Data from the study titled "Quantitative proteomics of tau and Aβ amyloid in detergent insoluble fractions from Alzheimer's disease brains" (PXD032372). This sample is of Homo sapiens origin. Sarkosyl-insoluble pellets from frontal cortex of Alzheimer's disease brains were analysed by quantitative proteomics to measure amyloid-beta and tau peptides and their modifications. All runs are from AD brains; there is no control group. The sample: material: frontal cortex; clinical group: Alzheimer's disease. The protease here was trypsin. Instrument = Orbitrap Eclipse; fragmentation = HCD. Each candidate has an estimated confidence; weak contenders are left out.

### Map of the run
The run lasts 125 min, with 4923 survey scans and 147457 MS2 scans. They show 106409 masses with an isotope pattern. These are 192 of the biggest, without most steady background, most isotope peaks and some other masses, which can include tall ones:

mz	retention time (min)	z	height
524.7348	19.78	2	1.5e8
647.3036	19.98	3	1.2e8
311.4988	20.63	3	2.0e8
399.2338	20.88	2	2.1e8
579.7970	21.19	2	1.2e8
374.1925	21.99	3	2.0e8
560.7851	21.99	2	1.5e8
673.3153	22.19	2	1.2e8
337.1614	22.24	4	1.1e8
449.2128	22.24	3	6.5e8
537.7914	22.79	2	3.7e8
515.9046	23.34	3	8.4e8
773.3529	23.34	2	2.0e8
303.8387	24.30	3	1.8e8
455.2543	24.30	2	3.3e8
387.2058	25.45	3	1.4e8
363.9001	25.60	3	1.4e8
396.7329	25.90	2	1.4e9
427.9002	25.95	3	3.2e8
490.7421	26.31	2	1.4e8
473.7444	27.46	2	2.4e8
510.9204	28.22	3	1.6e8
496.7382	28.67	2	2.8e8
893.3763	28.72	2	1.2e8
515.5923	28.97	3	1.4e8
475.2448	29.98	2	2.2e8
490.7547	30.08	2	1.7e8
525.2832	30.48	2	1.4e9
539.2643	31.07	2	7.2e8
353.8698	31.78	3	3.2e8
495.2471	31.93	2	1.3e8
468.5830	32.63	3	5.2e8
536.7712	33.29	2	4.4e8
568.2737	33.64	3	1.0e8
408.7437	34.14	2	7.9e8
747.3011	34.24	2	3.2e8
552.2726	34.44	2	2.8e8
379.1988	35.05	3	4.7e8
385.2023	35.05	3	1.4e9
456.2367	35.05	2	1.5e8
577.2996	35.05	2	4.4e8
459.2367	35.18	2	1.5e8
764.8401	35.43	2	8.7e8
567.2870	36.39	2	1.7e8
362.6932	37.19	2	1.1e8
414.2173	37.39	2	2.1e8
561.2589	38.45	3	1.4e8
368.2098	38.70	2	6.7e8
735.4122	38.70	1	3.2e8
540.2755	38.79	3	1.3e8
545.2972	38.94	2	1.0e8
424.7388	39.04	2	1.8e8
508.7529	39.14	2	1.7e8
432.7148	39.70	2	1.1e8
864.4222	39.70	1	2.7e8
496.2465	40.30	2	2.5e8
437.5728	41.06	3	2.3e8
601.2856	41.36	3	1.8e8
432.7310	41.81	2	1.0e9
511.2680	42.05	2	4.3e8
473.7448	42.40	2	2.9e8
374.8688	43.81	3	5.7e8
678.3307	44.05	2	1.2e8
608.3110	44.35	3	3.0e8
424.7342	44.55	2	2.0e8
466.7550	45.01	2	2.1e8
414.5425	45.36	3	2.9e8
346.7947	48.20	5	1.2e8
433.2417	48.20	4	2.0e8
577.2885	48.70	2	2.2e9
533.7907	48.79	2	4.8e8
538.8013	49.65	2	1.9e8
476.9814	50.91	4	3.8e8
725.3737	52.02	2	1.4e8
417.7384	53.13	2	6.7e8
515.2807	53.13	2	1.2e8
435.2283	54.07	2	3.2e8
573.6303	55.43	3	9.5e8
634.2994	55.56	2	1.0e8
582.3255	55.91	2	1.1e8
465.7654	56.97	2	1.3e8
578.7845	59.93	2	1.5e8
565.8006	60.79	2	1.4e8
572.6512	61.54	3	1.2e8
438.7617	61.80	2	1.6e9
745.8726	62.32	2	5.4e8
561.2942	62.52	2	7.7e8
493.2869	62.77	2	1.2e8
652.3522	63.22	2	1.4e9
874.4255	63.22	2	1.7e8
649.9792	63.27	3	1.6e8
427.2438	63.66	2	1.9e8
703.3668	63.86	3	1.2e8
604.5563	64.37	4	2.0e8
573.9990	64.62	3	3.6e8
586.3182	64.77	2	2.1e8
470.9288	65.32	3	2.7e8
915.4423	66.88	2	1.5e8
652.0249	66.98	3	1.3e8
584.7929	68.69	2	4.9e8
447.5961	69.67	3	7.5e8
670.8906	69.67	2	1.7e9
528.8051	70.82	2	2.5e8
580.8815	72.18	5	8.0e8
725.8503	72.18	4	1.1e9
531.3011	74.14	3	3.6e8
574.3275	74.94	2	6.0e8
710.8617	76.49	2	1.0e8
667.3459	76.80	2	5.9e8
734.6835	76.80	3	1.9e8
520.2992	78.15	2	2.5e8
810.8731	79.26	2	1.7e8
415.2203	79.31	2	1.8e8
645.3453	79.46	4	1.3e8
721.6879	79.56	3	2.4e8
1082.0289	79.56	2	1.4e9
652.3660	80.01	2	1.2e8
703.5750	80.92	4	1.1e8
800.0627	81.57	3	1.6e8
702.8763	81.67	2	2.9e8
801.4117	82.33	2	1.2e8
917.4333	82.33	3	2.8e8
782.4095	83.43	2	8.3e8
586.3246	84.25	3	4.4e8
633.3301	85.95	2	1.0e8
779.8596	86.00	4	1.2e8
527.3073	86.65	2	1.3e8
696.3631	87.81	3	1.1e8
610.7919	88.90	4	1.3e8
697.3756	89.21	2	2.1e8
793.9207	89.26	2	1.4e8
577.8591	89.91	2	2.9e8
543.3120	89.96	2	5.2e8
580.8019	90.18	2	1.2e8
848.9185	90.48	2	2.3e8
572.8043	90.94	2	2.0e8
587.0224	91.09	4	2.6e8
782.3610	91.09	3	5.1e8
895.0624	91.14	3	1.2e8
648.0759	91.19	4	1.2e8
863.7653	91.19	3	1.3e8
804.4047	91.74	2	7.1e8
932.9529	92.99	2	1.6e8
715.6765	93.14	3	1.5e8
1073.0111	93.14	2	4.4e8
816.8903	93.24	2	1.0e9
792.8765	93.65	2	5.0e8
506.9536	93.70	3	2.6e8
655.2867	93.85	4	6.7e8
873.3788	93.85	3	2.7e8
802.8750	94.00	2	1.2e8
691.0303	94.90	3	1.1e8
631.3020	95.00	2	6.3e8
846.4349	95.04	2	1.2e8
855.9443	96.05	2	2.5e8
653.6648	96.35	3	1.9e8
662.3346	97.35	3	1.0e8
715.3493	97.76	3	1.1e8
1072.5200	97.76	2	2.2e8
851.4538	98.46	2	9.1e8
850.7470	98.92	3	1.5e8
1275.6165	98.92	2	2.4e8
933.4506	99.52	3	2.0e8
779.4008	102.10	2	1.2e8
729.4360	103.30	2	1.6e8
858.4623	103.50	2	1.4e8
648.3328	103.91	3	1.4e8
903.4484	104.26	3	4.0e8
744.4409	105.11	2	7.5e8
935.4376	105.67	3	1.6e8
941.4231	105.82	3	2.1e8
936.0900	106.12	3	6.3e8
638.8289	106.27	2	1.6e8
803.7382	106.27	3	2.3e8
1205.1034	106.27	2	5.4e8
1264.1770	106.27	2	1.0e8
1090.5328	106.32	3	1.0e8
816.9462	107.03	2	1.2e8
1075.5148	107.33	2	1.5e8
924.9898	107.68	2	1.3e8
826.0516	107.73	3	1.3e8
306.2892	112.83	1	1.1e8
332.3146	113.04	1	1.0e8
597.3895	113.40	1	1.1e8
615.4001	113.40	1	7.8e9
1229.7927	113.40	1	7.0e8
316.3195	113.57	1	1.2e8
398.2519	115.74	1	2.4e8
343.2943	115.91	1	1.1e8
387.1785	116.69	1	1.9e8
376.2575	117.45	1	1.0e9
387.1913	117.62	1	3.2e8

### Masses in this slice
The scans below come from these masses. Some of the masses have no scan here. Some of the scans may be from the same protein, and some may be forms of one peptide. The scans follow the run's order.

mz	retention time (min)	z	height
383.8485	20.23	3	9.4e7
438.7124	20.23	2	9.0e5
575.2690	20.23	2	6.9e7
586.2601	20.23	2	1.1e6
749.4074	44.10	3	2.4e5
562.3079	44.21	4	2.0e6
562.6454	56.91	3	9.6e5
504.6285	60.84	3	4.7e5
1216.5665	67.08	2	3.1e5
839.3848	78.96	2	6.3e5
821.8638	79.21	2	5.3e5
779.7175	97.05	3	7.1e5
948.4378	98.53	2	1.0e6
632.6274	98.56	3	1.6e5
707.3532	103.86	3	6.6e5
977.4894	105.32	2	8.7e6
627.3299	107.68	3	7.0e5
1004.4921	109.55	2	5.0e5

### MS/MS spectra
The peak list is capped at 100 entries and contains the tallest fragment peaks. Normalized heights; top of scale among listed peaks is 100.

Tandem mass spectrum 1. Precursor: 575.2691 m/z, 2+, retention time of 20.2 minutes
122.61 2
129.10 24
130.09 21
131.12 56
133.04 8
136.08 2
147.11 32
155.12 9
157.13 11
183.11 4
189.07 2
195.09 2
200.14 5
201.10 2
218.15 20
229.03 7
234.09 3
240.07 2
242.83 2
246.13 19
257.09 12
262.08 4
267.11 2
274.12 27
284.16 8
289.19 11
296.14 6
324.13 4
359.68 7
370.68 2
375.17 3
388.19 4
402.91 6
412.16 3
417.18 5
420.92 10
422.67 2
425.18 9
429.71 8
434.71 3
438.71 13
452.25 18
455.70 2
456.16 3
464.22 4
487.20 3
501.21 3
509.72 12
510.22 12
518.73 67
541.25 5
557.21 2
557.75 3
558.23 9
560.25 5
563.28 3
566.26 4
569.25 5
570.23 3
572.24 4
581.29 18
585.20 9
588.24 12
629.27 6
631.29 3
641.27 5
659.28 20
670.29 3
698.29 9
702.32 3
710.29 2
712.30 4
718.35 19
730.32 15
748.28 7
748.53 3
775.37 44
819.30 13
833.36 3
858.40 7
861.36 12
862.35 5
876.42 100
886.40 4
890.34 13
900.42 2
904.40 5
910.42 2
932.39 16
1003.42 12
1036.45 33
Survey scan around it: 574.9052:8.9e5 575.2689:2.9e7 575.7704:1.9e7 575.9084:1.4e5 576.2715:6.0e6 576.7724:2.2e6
Identified fragments: y1 (147.11), y2 (218.15), y3 (289.19), y4 (452.25), y5 (581.29), y6 (718.35), y6²⁺ (359.68), y7 (775.37), y7²⁺ (388.19), y8 (876.42), y8²⁺ (438.71), y9 (1036.45), y9²⁺ (518.73), b2 (274.12), b3 (375.17), b5 (569.25), b6 (698.29), b7 (861.36), b8 (932.39), b9 (1003.42), y1-H2O (129.10), y1-NH3 (130.09), y2-H2O (200.14), y5-H2O (563.28), y8-H2O (858.40), y8-H2O²⁺ (429.71), y9-H2O²⁺ (509.72), y9-NH3²⁺ (510.22), a2 (246.13), a5 (541.25), a6 (670.29), a7 (833.36), a8 (904.40), prec-H2O²⁺ (566.26), internal GH (195.09), internal C[Carbamidomethyl]T-CO (234.09), internal C[Carbamidomethyl]T (262.08), internal HE (267.11), internal TGH (296.14), internal GHE (324.13), internal TGHE (425.18), internal C[Carbamidomethyl]TGH (456.16), internal GHEY (487.20), internal HEYA (501.21), immonium C(cam) (133.04), immonium Y (136.08)
ID: LC[Carbamidomethyl]TGHEYAAK (prob. 99%)
From: Calcium/calmodulin-dependent protein kinase type II subunit beta (CAMK2B, Q13554)

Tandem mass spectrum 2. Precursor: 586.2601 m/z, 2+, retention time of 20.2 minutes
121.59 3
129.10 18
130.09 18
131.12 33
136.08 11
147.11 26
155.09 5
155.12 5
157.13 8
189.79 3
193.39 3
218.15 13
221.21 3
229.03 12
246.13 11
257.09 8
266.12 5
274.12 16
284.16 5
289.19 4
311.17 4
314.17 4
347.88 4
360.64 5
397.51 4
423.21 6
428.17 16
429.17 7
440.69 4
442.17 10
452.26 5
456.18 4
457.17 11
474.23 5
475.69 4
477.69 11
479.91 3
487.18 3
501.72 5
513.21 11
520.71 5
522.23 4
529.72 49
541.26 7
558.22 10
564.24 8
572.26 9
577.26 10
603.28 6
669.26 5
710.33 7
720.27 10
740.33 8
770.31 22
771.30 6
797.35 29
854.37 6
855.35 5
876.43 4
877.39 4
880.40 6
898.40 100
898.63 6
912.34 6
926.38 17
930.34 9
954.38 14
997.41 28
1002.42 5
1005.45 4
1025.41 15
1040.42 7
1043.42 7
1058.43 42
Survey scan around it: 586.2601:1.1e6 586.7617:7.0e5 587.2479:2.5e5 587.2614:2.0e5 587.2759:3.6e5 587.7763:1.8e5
Relative to scan 1, the neutral mass is about 21.98 Da heavier. The peaks in common include scan 1's b2, y1, y2 and y3. Shifted by that mass: scan 1's b6 to 720.27, b8 to 954.38, b9 to 1025.41, y5 to 603.28, y6 to 740.33.
Identified fragments: y1 (147.11), y2 (218.15), y3 (289.19), y5 (603.28), y6 (740.33), y7 (797.35), y8 (898.40), y9 (1058.43), y9²⁺ (529.72), b2 (274.12), b6 (720.27), b6²⁺ (360.64), b7²⁺ (442.17), b8 (954.38), b8²⁺ (477.69), b9 (1025.41), b9²⁺ (513.21), y1-H2O (129.10), y1-NH3 (130.09), y8-H2O (880.40), y9-H2O (1040.42), y9-H2O²⁺ (520.71), a2 (246.13), a8 (926.38), a9 (997.41), prec-H2O²⁺ (577.26), internal E[Cation:Na]YAA (457.17), immonium Y (136.08)
ID: LC[Carbamidomethyl]TGHEYAAK + a sodium ion in place of a proton (+21.982 Da) (site open) (prob. 90%)
From: Calcium/calmodulin-dependent protein kinase type II subunit beta (CAMK2B, Q13554)

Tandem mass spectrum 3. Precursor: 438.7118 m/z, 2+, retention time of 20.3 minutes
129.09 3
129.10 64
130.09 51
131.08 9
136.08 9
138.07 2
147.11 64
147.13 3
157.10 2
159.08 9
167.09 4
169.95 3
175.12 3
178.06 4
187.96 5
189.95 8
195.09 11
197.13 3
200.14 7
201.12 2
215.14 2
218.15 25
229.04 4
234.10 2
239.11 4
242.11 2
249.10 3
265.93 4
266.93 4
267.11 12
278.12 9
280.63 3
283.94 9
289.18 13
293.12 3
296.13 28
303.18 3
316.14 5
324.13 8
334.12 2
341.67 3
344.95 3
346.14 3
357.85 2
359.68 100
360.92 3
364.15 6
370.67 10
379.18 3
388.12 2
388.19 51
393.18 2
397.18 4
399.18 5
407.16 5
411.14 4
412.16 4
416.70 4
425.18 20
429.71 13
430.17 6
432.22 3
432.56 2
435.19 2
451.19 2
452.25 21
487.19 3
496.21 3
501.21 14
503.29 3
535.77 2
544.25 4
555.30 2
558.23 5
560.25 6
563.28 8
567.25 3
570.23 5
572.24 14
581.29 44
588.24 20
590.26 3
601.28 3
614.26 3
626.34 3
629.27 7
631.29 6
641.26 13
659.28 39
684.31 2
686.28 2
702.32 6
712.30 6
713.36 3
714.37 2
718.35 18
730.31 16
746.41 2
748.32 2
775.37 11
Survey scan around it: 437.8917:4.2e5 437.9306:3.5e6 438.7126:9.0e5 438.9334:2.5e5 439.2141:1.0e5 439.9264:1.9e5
Relative to scan 1, this peptide measures about 273.11 Da lighter. The two peak together, so the shorter may have broken off the longer in the ion source. Recurring here: that scan's y2, y3, y4, y5, y6, y6²⁺, y7 and y7²⁺. Shifted by that mass: scan 1's b5 to 296.13 (b3 here), b6 to 425.18 (b4 here), b7 to 588.24 (b5 here), b8 to 659.28 (b6 here), b9 to 730.31 (b7 here).
Identified fragments: y1 (147.11), y2 (218.15), y3 (289.18), y4 (452.25), y5 (581.29), y6 (718.35), y6²⁺ (359.68), y7 (775.37), y7²⁺ (388.19), b2 (159.08), b3 (296.13), b4 (425.18), b5 (588.24), b6 (659.28), b7 (730.31), y1-H2O (129.10), y1-NH3 (130.09), y2-H2O (200.14), y2-NH3 (201.12), y5-H2O (563.28), b3-H2O (278.12), b4-H2O (407.16), b5-H2O (570.23), b6-H2O (641.26), b7-H2O (712.30), a2 (131.08), a4 (397.18), a5 (560.25), a6 (631.29), a7 (702.32), prec-H2O²⁺ (429.71), internal GH-CO (167.09), internal GH (195.09), internal HE-CO (239.11), internal HE-H2O (249.10), internal HE (267.11), internal GHE (324.13), internal EYA-H2O (346.14), internal EYA (364.15), internal HEY-H2O (412.16), internal HEY (430.17), internal GHEY (487.19), internal HEYA (501.21), immonium Y (136.08)
ID: TGHEYAAK (prob. 99%)
From: Calcium/calmodulin-dependent protein kinase type II subunit beta (CAMK2B, Q13554)

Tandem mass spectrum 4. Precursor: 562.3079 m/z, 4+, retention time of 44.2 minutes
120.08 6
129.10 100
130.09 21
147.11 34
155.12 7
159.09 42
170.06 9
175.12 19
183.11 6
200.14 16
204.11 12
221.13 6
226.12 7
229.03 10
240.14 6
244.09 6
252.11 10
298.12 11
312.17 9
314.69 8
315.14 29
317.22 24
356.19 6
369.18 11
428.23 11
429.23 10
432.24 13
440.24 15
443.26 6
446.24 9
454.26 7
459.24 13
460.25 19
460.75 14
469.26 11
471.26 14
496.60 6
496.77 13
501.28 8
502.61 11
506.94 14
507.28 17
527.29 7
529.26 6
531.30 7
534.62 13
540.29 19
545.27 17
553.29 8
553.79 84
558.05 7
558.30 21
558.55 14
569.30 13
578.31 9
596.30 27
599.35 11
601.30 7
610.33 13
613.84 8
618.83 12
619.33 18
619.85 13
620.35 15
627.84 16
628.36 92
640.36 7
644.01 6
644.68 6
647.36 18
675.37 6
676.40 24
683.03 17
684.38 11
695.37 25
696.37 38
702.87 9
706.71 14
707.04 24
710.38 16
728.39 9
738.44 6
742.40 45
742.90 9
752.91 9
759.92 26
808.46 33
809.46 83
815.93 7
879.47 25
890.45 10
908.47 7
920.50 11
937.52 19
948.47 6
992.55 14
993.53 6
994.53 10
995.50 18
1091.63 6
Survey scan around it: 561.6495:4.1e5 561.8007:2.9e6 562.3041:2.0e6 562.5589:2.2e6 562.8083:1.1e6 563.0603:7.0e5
Identified fragments: y1 (147.11), y3 (317.22), y4 (432.24), y6 (628.36), y6²⁺ (314.69), y7 (742.40), y8 (879.47), y8²⁺ (440.24), y9 (992.55), y9²⁺ (496.77), y10 (1091.63), y12²⁺ (647.36), y14²⁺ (759.92), y14³⁺ (506.94), y18³⁺ (644.68), y19³⁺ (683.03), y20³⁺ (706.71), b2 (200.14), b5 (471.26), b6 (599.35), b7 (728.39), b11²⁺ (578.31), b12²⁺ (627.84), b13²⁺ (684.38), b14²⁺ (752.91), b15³⁺ (540.29), b18³⁺ (644.01), y1-H2O (129.10), y1-NH3 (130.09), y13-NH3²⁺ (702.87), y15-NH3²⁺ (815.93), b2-NH3 (183.11), b7-H2O (710.38), b7-NH3²⁺ (356.19), b11-H2O²⁺ (569.30), b12-H2O²⁺ (618.83), b12-NH3²⁺ (619.33), b13-H2O²⁺ (675.37), a5 (443.26), prec-NH3⁴⁺ (558.05), internal ADG (244.09), internal PVDG (369.18), y14³⁺ iso1 (507.28), y20³⁺ iso1 (707.04)
ID: KADGVKEPQTTVIHNPVDGIK (prob. 99%)
From: a variant or close relative of Calcium/calmodulin-dependent protein kinase type II subunit beta (CAMK2B, Q13554)
Likely interfering peptide: WQIVHFHR/2 at m/z 561.80, with y1 (175.12), y2 (312.17), b2 (315.14), b3 (428.23), y3 (459.24), y4 (596.30), y5 (695.37), y6 (808.46)

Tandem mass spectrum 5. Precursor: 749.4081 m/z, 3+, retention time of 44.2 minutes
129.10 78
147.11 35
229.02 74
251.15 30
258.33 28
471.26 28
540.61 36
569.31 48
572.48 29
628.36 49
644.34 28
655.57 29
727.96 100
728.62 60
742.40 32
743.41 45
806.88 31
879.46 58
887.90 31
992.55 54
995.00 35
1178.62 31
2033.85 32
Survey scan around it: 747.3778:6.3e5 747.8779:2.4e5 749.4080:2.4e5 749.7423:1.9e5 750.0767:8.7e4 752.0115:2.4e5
The same neutral mass as scan 4, in a different charge state and at about the same time. Recurring here: scan 4's b5, y1, y6, y7, y8 and y9.
Identified fragments: y1 (147.11), y6 (628.36), y7 (742.40), y8 (879.46), y9 (992.55), b5 (471.26), y1-H2O (129.10), b11-H2O²⁺ (569.31), prec-H2O³⁺ (743.41)
ID: KADGVKEPQTTVIHNPVDGIK (prob. 90%)
From: a variant or close relative of Calcium/calmodulin-dependent protein kinase type II subunit beta (CAMK2B, Q13554)

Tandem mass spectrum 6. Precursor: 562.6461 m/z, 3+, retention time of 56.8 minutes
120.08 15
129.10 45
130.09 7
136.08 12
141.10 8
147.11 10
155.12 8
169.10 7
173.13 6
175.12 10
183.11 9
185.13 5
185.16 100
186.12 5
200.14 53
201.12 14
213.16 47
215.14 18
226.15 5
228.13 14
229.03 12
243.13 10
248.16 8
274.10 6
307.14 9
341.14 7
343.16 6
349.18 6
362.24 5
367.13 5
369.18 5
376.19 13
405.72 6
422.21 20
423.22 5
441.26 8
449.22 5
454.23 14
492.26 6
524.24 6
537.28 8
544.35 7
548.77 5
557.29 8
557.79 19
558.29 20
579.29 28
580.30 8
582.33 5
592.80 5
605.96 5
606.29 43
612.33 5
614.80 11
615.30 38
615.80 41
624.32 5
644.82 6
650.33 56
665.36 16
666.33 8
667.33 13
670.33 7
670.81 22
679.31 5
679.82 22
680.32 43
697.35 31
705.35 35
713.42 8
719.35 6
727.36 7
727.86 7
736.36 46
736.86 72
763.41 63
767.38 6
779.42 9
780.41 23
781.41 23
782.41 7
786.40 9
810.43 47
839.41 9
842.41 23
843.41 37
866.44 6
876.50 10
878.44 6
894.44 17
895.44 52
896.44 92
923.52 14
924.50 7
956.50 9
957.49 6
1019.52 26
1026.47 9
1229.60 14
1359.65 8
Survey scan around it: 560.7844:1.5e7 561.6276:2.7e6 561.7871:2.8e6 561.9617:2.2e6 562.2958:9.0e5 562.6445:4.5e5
Identified fragments: y1 (147.11), y2 (307.14), y3 (492.26), y4 (579.29), y5 (650.33), y6 (763.41), y7 (876.50), y11²⁺ (665.36), b6 (697.35), b6²⁺ (349.18), b7 (810.43), b7²⁺ (405.72), b8 (923.52), y1-H2O (129.10), y1-NH3 (130.09), b6-NH3 (680.32), a2 (201.12), internal PEN (341.14), internal PENL (454.23)
ID: DLKPENLLLASK[Carbamidomethyl]C[Carbamidomethyl]K (prob. 90%)
From: Calcium/calmodulin-dependent protein kinase type II subunit beta (CAMK2B, Q13554) (or a close relative)

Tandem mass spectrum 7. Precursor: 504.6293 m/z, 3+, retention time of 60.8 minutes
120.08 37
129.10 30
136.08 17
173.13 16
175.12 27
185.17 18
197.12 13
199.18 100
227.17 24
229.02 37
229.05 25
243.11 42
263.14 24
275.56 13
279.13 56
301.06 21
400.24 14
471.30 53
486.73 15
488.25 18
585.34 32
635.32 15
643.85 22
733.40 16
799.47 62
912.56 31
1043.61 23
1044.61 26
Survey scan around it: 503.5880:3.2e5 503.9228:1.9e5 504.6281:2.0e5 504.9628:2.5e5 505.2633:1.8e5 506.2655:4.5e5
Identified fragments: y1 (175.12), y4 (471.30), y5 (585.34), y7 (799.47), y7²⁺ (400.24), y8 (912.56), y9 (1043.61), b2 (227.17), a2 (199.18), internal NQ (243.11)
ID: LINQMLTINPAKR (prob. 99%)
From: Calcium/calmodulin-dependent protein kinase type II subunit beta (CAMK2B, Q13554) (or a close relative)

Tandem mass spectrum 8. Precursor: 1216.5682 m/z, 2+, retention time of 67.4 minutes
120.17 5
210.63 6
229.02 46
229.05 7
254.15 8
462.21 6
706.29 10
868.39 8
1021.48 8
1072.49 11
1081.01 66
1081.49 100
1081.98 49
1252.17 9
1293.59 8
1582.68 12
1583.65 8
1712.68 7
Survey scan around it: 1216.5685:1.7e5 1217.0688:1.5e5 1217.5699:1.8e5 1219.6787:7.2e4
Identified fragments: y4 (462.21), y6 (706.29), y9 (1021.48), y12 (1293.59), y15 (1582.68), y21²⁺ (1081.01), y21-NH3²⁺ (1072.49), b3-H2O (254.15)
ID: GTLPPAALESSDSANTTIEDEDAK (prob. 90%)
From: a variant or close relative of Calcium/calmodulin-dependent protein kinase type II subunit beta (CAMK2B, Q13554)

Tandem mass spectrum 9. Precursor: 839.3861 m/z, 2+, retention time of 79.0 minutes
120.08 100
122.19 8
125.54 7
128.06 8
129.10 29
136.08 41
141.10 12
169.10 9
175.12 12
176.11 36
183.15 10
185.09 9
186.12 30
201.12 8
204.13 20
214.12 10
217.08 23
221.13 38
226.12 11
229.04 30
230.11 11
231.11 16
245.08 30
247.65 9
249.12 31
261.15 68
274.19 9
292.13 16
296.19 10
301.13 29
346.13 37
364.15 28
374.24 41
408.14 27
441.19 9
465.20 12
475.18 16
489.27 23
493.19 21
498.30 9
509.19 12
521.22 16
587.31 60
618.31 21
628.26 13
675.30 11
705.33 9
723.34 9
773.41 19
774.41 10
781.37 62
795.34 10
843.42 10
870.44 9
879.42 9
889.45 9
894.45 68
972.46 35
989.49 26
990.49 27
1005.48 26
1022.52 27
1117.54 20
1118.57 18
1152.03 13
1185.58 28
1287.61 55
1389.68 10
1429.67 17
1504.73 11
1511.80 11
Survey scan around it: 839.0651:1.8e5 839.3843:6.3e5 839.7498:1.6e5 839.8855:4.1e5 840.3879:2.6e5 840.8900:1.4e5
Identified fragments: no ion series assigned
ID: none found

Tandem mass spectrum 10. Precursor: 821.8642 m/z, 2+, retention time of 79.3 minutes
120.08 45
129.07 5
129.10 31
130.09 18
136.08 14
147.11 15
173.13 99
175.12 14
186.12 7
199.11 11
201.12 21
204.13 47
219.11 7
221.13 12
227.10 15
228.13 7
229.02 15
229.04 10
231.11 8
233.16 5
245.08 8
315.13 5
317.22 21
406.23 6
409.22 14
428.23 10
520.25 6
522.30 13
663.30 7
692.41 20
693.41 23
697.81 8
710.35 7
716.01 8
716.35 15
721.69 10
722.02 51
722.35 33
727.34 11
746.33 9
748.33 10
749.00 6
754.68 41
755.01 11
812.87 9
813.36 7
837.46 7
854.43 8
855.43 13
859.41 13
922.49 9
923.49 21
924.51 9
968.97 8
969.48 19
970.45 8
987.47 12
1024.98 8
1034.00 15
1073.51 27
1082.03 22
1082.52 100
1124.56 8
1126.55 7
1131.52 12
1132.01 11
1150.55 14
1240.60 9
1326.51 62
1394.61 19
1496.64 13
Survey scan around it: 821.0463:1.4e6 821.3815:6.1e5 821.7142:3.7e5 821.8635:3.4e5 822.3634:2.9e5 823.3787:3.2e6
Identified fragments: y1 (147.11), y2 (204.13), y3 (317.22), y6 (746.33), y8 (987.47), y9 (1150.55), y11 (1394.61), y11²⁺ (697.81), y12²⁺ (748.33), b10 (1326.51), y1-H2O (129.10), y1-NH3 (130.09), y2-H2O (186.12), y8-NH3 (970.45), b2-H2O (231.11), a2 (221.13), prec-NH3²⁺ (813.36), immonium F (120.08), immonium Y (136.08)
ID: FTDEYQLYEDIGK, carrying a sodium ion in place of a proton (+21.982 Da) at an undetermined site (prob. 90%)
From: Calcium/calmodulin-dependent protein kinase type II subunit beta (CAMK2B, Q13554)

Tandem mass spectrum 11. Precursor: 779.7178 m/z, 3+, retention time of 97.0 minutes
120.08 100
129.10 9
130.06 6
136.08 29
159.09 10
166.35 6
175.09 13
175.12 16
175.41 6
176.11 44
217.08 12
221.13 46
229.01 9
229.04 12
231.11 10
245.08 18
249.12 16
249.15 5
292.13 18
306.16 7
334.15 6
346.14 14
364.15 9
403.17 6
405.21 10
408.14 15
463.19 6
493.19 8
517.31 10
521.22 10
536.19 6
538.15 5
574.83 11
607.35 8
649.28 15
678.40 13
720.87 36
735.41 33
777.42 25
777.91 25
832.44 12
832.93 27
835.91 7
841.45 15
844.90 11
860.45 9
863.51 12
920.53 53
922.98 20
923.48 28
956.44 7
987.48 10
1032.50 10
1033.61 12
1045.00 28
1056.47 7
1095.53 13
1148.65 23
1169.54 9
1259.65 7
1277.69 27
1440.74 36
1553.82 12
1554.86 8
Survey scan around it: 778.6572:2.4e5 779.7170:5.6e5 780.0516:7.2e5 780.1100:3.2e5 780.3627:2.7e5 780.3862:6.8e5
Relative to scan 10, the neutral mass is about 694.42 Da heavier. Moved by the same mass, divided by the ion's charge: that scan's y6 to 1440.74 (y13 here), y11²⁺ to 1045.00 (y18²⁺ here), y12²⁺ to 1095.53 (y19²⁺ here).
Identified fragments: y1 (175.12), y5 (607.35), y6 (678.40), y7 (735.41), y8 (863.51), y9 (920.53), y10 (1033.61), y10²⁺ (517.31), y11 (1148.65), y11²⁺ (574.83), y12 (1277.69), y13 (1440.74), y13²⁺ (720.87), y14 (1553.82), y14²⁺ (777.42), y15²⁺ (841.45), y16²⁺ (922.98), y17²⁺ (987.48), y18²⁺ (1045.00), y19²⁺ (1095.53), b2 (249.12), b3 (364.15), b4 (493.19), b18²⁺ (1032.50), y15-H2O²⁺ (832.44), y15-NH3²⁺ (832.93), b2-H2O (231.11), b3-H2O (346.14), a2 (221.13), internal TD (217.08), internal DE (245.08), internal YQ (292.13), internal YQL (405.21), internal DEY (408.14), internal LYED (521.22), internal DEYQ (536.19), immonium F (120.08), immonium Y (136.08), y16²⁺ iso1 (923.48)
ID: FTDEYQLYEDIGKGAFSVVR (prob. 99%)
From: Calcium/calmodulin-dependent protein kinase type II subunit beta (CAMK2B, Q13554)

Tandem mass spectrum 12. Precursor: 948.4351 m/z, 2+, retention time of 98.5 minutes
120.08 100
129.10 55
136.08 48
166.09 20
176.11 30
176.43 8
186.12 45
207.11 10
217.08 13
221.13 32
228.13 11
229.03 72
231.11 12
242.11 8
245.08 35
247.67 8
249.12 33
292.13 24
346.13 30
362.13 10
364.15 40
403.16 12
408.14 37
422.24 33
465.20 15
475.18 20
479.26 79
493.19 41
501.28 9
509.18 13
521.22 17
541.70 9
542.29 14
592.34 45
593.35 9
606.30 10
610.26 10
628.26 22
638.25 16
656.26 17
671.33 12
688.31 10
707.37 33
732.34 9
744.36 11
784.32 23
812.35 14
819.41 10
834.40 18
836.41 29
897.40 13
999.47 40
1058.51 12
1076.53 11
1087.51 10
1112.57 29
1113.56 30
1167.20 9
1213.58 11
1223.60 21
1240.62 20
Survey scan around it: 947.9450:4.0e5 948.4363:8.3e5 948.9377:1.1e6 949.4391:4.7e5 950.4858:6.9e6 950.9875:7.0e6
Relative to scan 11, this peptide measures about 441.28 Da lighter. The peaks in common include scan 11's b2, b3 and b4. Shifted by that mass: scan 11's y8 to 422.24 (y4 here), y9 to 479.26 (y5 here), y10 to 592.34 (y6 here), y11 to 707.37 (y7 here), y12 to 836.41 (y8 here).
Identified fragments: y1 (166.09), y4 (422.24), y5 (479.26), y6 (592.34), y7 (707.37), y8 (836.41), y9 (999.47), y10 (1112.57), y11 (1240.62), b2 (249.12), b3 (364.15), b4 (493.19), b5 (656.26), b6 (784.32), b7 (897.40), y11-NH3 (1223.60), b2-H2O (231.11), b4-H2O (475.18), b5-H2O (638.25), a2 (221.13), a4 (465.20), a5 (628.26), internal GK (186.12), internal TD (217.08), internal DE (245.08), internal YQ (292.13), internal DEY (408.14), internal TDEY (509.18), internal LYED (521.22), immonium F (120.08), immonium Y (136.08), y10 iso1 (1113.56)
ID: FTDEYQLYEDIGKGAF (prob. 99%)
From: Calcium/calmodulin-dependent protein kinase type II subunit beta (CAMK2B, Q13554)

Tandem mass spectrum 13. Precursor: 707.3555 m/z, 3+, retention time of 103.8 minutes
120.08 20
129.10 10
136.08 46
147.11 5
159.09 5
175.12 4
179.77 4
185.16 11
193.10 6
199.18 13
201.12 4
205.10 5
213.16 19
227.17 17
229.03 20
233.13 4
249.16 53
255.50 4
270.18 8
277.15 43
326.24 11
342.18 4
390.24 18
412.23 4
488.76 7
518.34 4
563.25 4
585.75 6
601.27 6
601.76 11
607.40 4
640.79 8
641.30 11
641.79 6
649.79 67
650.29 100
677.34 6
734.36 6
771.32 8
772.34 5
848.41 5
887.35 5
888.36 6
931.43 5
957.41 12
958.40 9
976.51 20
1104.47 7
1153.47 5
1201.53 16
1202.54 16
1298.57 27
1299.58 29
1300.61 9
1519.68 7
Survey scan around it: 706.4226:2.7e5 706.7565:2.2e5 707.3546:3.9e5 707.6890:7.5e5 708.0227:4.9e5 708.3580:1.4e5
Identified fragments: y1 (147.11), y3 (412.23), y6 (771.32), y7 (957.41), y8 (1104.47), y9 (1201.53), y9²⁺ (601.27), y10 (1298.57), y10²⁺ (649.79), b2 (277.15), b3 (390.24), y1-H2O (129.10), y10-H2O²⁺ (640.79), a2 (249.16), internal LV-CO (185.16), internal IL-CO (199.18), internal LV (213.16), internal IL (227.17), internal LVG (270.18), internal LLV (326.24), internal PPF (342.18), immonium F (120.08), immonium Y (136.08), immonium W (159.09), y10-H2O²⁺ iso1 (641.30), y10²⁺ iso1 (650.29), y10 iso1 (1299.58)
ID: YILLVGYPPFWDEDQHK (prob. 99%)
From: Calcium/calmodulin-dependent protein kinase type II subunit beta (CAMK2B, Q13554) (or a close relative)

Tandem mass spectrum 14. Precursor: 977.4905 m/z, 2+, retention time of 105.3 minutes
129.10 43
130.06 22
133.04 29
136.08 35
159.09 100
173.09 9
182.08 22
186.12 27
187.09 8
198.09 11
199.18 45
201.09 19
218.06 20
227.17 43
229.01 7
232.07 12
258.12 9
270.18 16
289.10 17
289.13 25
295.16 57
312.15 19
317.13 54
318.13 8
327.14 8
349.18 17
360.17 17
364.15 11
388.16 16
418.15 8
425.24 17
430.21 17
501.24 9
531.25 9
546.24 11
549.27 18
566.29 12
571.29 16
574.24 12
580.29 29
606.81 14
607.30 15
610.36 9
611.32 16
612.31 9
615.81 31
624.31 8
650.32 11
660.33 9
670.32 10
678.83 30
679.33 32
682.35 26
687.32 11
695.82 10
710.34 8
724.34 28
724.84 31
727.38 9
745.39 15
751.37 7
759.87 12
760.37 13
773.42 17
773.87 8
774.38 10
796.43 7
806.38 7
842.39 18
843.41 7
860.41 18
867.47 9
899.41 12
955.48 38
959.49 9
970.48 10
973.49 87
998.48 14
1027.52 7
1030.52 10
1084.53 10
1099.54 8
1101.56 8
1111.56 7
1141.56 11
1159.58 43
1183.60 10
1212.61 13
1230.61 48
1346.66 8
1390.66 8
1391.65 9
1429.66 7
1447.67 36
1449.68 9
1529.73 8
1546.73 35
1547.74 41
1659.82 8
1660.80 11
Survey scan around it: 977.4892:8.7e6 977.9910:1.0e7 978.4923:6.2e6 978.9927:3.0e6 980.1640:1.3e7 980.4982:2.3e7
Identified fragments: y1 (182.08), y2 (295.16), b2 (201.09), b3 (364.15), b5 (549.27), b7 (745.39), b8 (860.41), b9 (973.49), b10 (1159.58), b10²⁺ (580.29), b11 (1230.61), b11²⁺ (615.81), b12 (1390.66), b12²⁺ (695.82), b13 (1447.67), b13²⁺ (724.34), b14 (1546.73), b14²⁺ (773.87), b15 (1659.82), b5-H2O (531.25), b7-H2O (727.38), b9-H2O (955.48), b10-H2O (1141.56), b10-H2O²⁺ (571.29), b11-H2O (1212.61), b11-H2O²⁺ (606.81), b11-NH3²⁺ (607.30), b13-H2O (1429.66), a2 (173.09), internal GK (186.12), internal IL-CO (199.18), internal C[Carbamidomethyl]G (218.06), internal IL (227.17), internal AC[Carbamidomethyl] (232.07), internal WA (258.12), internal GVI (270.18), internal AC[Carbamidomethyl]G (289.10), internal PVD (312.15), internal C[Carbamidomethyl]GV (317.13), internal YGK (349.18), internal AC[Carbamidomethyl]GV (388.16), internal WAC[Carbamidomethyl] (418.15), internal PVDI (425.24), internal C[Carbamidomethyl]GVI (430.21), internal PVDIW (611.32), internal PVDIWA (682.35), immonium C(cam) (133.04), immonium Y (136.08), immonium W (159.09), b13²⁺ iso1 (724.84), b12 iso1 (1391.65), b14 iso1 (1547.74)
ID: EAYGKPVDIWAC[Carbamidomethyl]GVILY (prob. 99%)
From: Calcium/calmodulin-dependent protein kinase type II subunit beta (CAMK2B, Q13554)

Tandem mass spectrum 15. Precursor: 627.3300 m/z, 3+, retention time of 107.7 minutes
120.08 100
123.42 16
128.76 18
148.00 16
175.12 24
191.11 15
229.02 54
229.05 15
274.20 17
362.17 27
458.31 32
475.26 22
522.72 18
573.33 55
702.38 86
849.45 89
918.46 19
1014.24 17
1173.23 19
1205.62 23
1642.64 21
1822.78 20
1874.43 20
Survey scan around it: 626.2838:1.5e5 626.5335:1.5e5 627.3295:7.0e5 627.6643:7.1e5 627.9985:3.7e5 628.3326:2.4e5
Identified fragments: y1 (175.12), y4 (458.31), y5 (573.33), y6 (702.38), y7 (849.45), y11 (1205.62), b3 (362.17), b4 (475.26), b9 (918.46), immonium F (120.08)
ID: VFDLVTGGELFEDIVAR (prob. 99%)
From: Calcium/calmodulin-dependent protein kinase type II subunit beta (CAMK2B, Q13554) (or a close relative)

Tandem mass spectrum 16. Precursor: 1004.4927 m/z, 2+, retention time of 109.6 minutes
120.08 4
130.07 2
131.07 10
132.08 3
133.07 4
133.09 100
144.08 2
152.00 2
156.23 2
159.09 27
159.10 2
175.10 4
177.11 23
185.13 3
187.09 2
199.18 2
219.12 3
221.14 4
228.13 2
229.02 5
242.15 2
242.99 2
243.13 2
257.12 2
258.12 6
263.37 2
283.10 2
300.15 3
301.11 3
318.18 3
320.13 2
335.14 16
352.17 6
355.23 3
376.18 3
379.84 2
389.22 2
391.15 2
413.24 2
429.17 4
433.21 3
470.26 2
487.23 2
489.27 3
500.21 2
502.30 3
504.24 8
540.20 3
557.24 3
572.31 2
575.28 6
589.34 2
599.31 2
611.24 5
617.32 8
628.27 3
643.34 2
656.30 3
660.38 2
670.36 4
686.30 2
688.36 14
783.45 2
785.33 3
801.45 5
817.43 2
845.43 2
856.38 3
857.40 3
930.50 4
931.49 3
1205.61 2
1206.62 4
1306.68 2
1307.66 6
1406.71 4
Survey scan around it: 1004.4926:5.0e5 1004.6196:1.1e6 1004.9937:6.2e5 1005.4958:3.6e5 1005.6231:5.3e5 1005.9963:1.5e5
Identified fragments: y2 (352.17), b2 (185.13), b3 (300.15), b5 (504.24), b6 (617.32), b7 (688.36), b8 (801.45), b9 (930.50), b6-H2O (599.31), b7-H2O (670.36), b8-H2O (783.45), internal GLA (242.15), internal QGD (301.11), internal DFG (320.13), internal GLAI (355.23), internal FGLA (389.22), internal AIEV (413.24), internal QGDQ (429.17), internal DFGL (433.21), immonium F (120.08), immonium W (159.09)
ID: LADFGLAIEVQGDQQAWF (prob. 90%)
From: Calcium/calmodulin-dependent protein kinase type II subunit beta (CAMK2B, Q13554) (or a close relative)

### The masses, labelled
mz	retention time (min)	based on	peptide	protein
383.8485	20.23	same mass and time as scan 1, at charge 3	LC[Carbamidomethyl]TGHEYAAK	CAMK2B
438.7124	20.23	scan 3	TGHEYAAK	CAMK2B
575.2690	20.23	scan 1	LC[Carbamidomethyl]TGHEYAAK	CAMK2B
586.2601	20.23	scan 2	LC[Carbamidomethyl]TGHEYAAK, carrying a sodium ion in place of a proton (+21.982 Da) at an undetermined site	CAMK2B
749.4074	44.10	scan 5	KADGVKEPQTTVIHNPVDGIK	a variant or close relative of CAMK2B
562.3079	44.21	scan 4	KADGVKEPQTTVIHNPVDGIK	a variant or close relative of CAMK2B
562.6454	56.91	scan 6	DLKPENLLLASK[Carbamidomethyl]C[Carbamidomethyl]K	CAMK2B (or a close relative)
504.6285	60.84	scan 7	LINQMLTINPAKR	CAMK2B (or a close relative)
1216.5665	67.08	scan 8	GTLPPAALESSDSANTTIEDEDAK	a variant or close relative of CAMK2B
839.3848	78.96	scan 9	unlabelled	-
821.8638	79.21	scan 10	FTDEYQLYEDIGK + a sodium ion in place of a proton (+21.982 Da) (site open)	CAMK2B
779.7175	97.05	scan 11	FTDEYQLYEDIGKGAFSVVR	CAMK2B
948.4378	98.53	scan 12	FTDEYQLYEDIGKGAF	CAMK2B
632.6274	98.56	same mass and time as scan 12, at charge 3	FTDEYQLYEDIGKGAF	CAMK2B
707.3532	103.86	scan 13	YILLVGYPPFWDEDQHK	CAMK2B (or a close relative)
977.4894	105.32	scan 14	EAYGKPVDIWAC[Carbamidomethyl]GVILY	CAMK2B
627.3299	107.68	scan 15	VFDLVTGGELFEDIVAR	CAMK2B (or a close relative)
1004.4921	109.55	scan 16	LADFGLAIEVQGDQQAWF	CAMK2B (or a close relative)

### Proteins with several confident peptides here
- Scans 1, 2, 3, 4, 5, 6, 7, 8, 10, 11, 12, 13, 14, 15 and 16: 13 peptides of Calcium/calmodulin-dependent protein kinase type II subunit beta (CAMK2B, Q13554) or of its close relatives.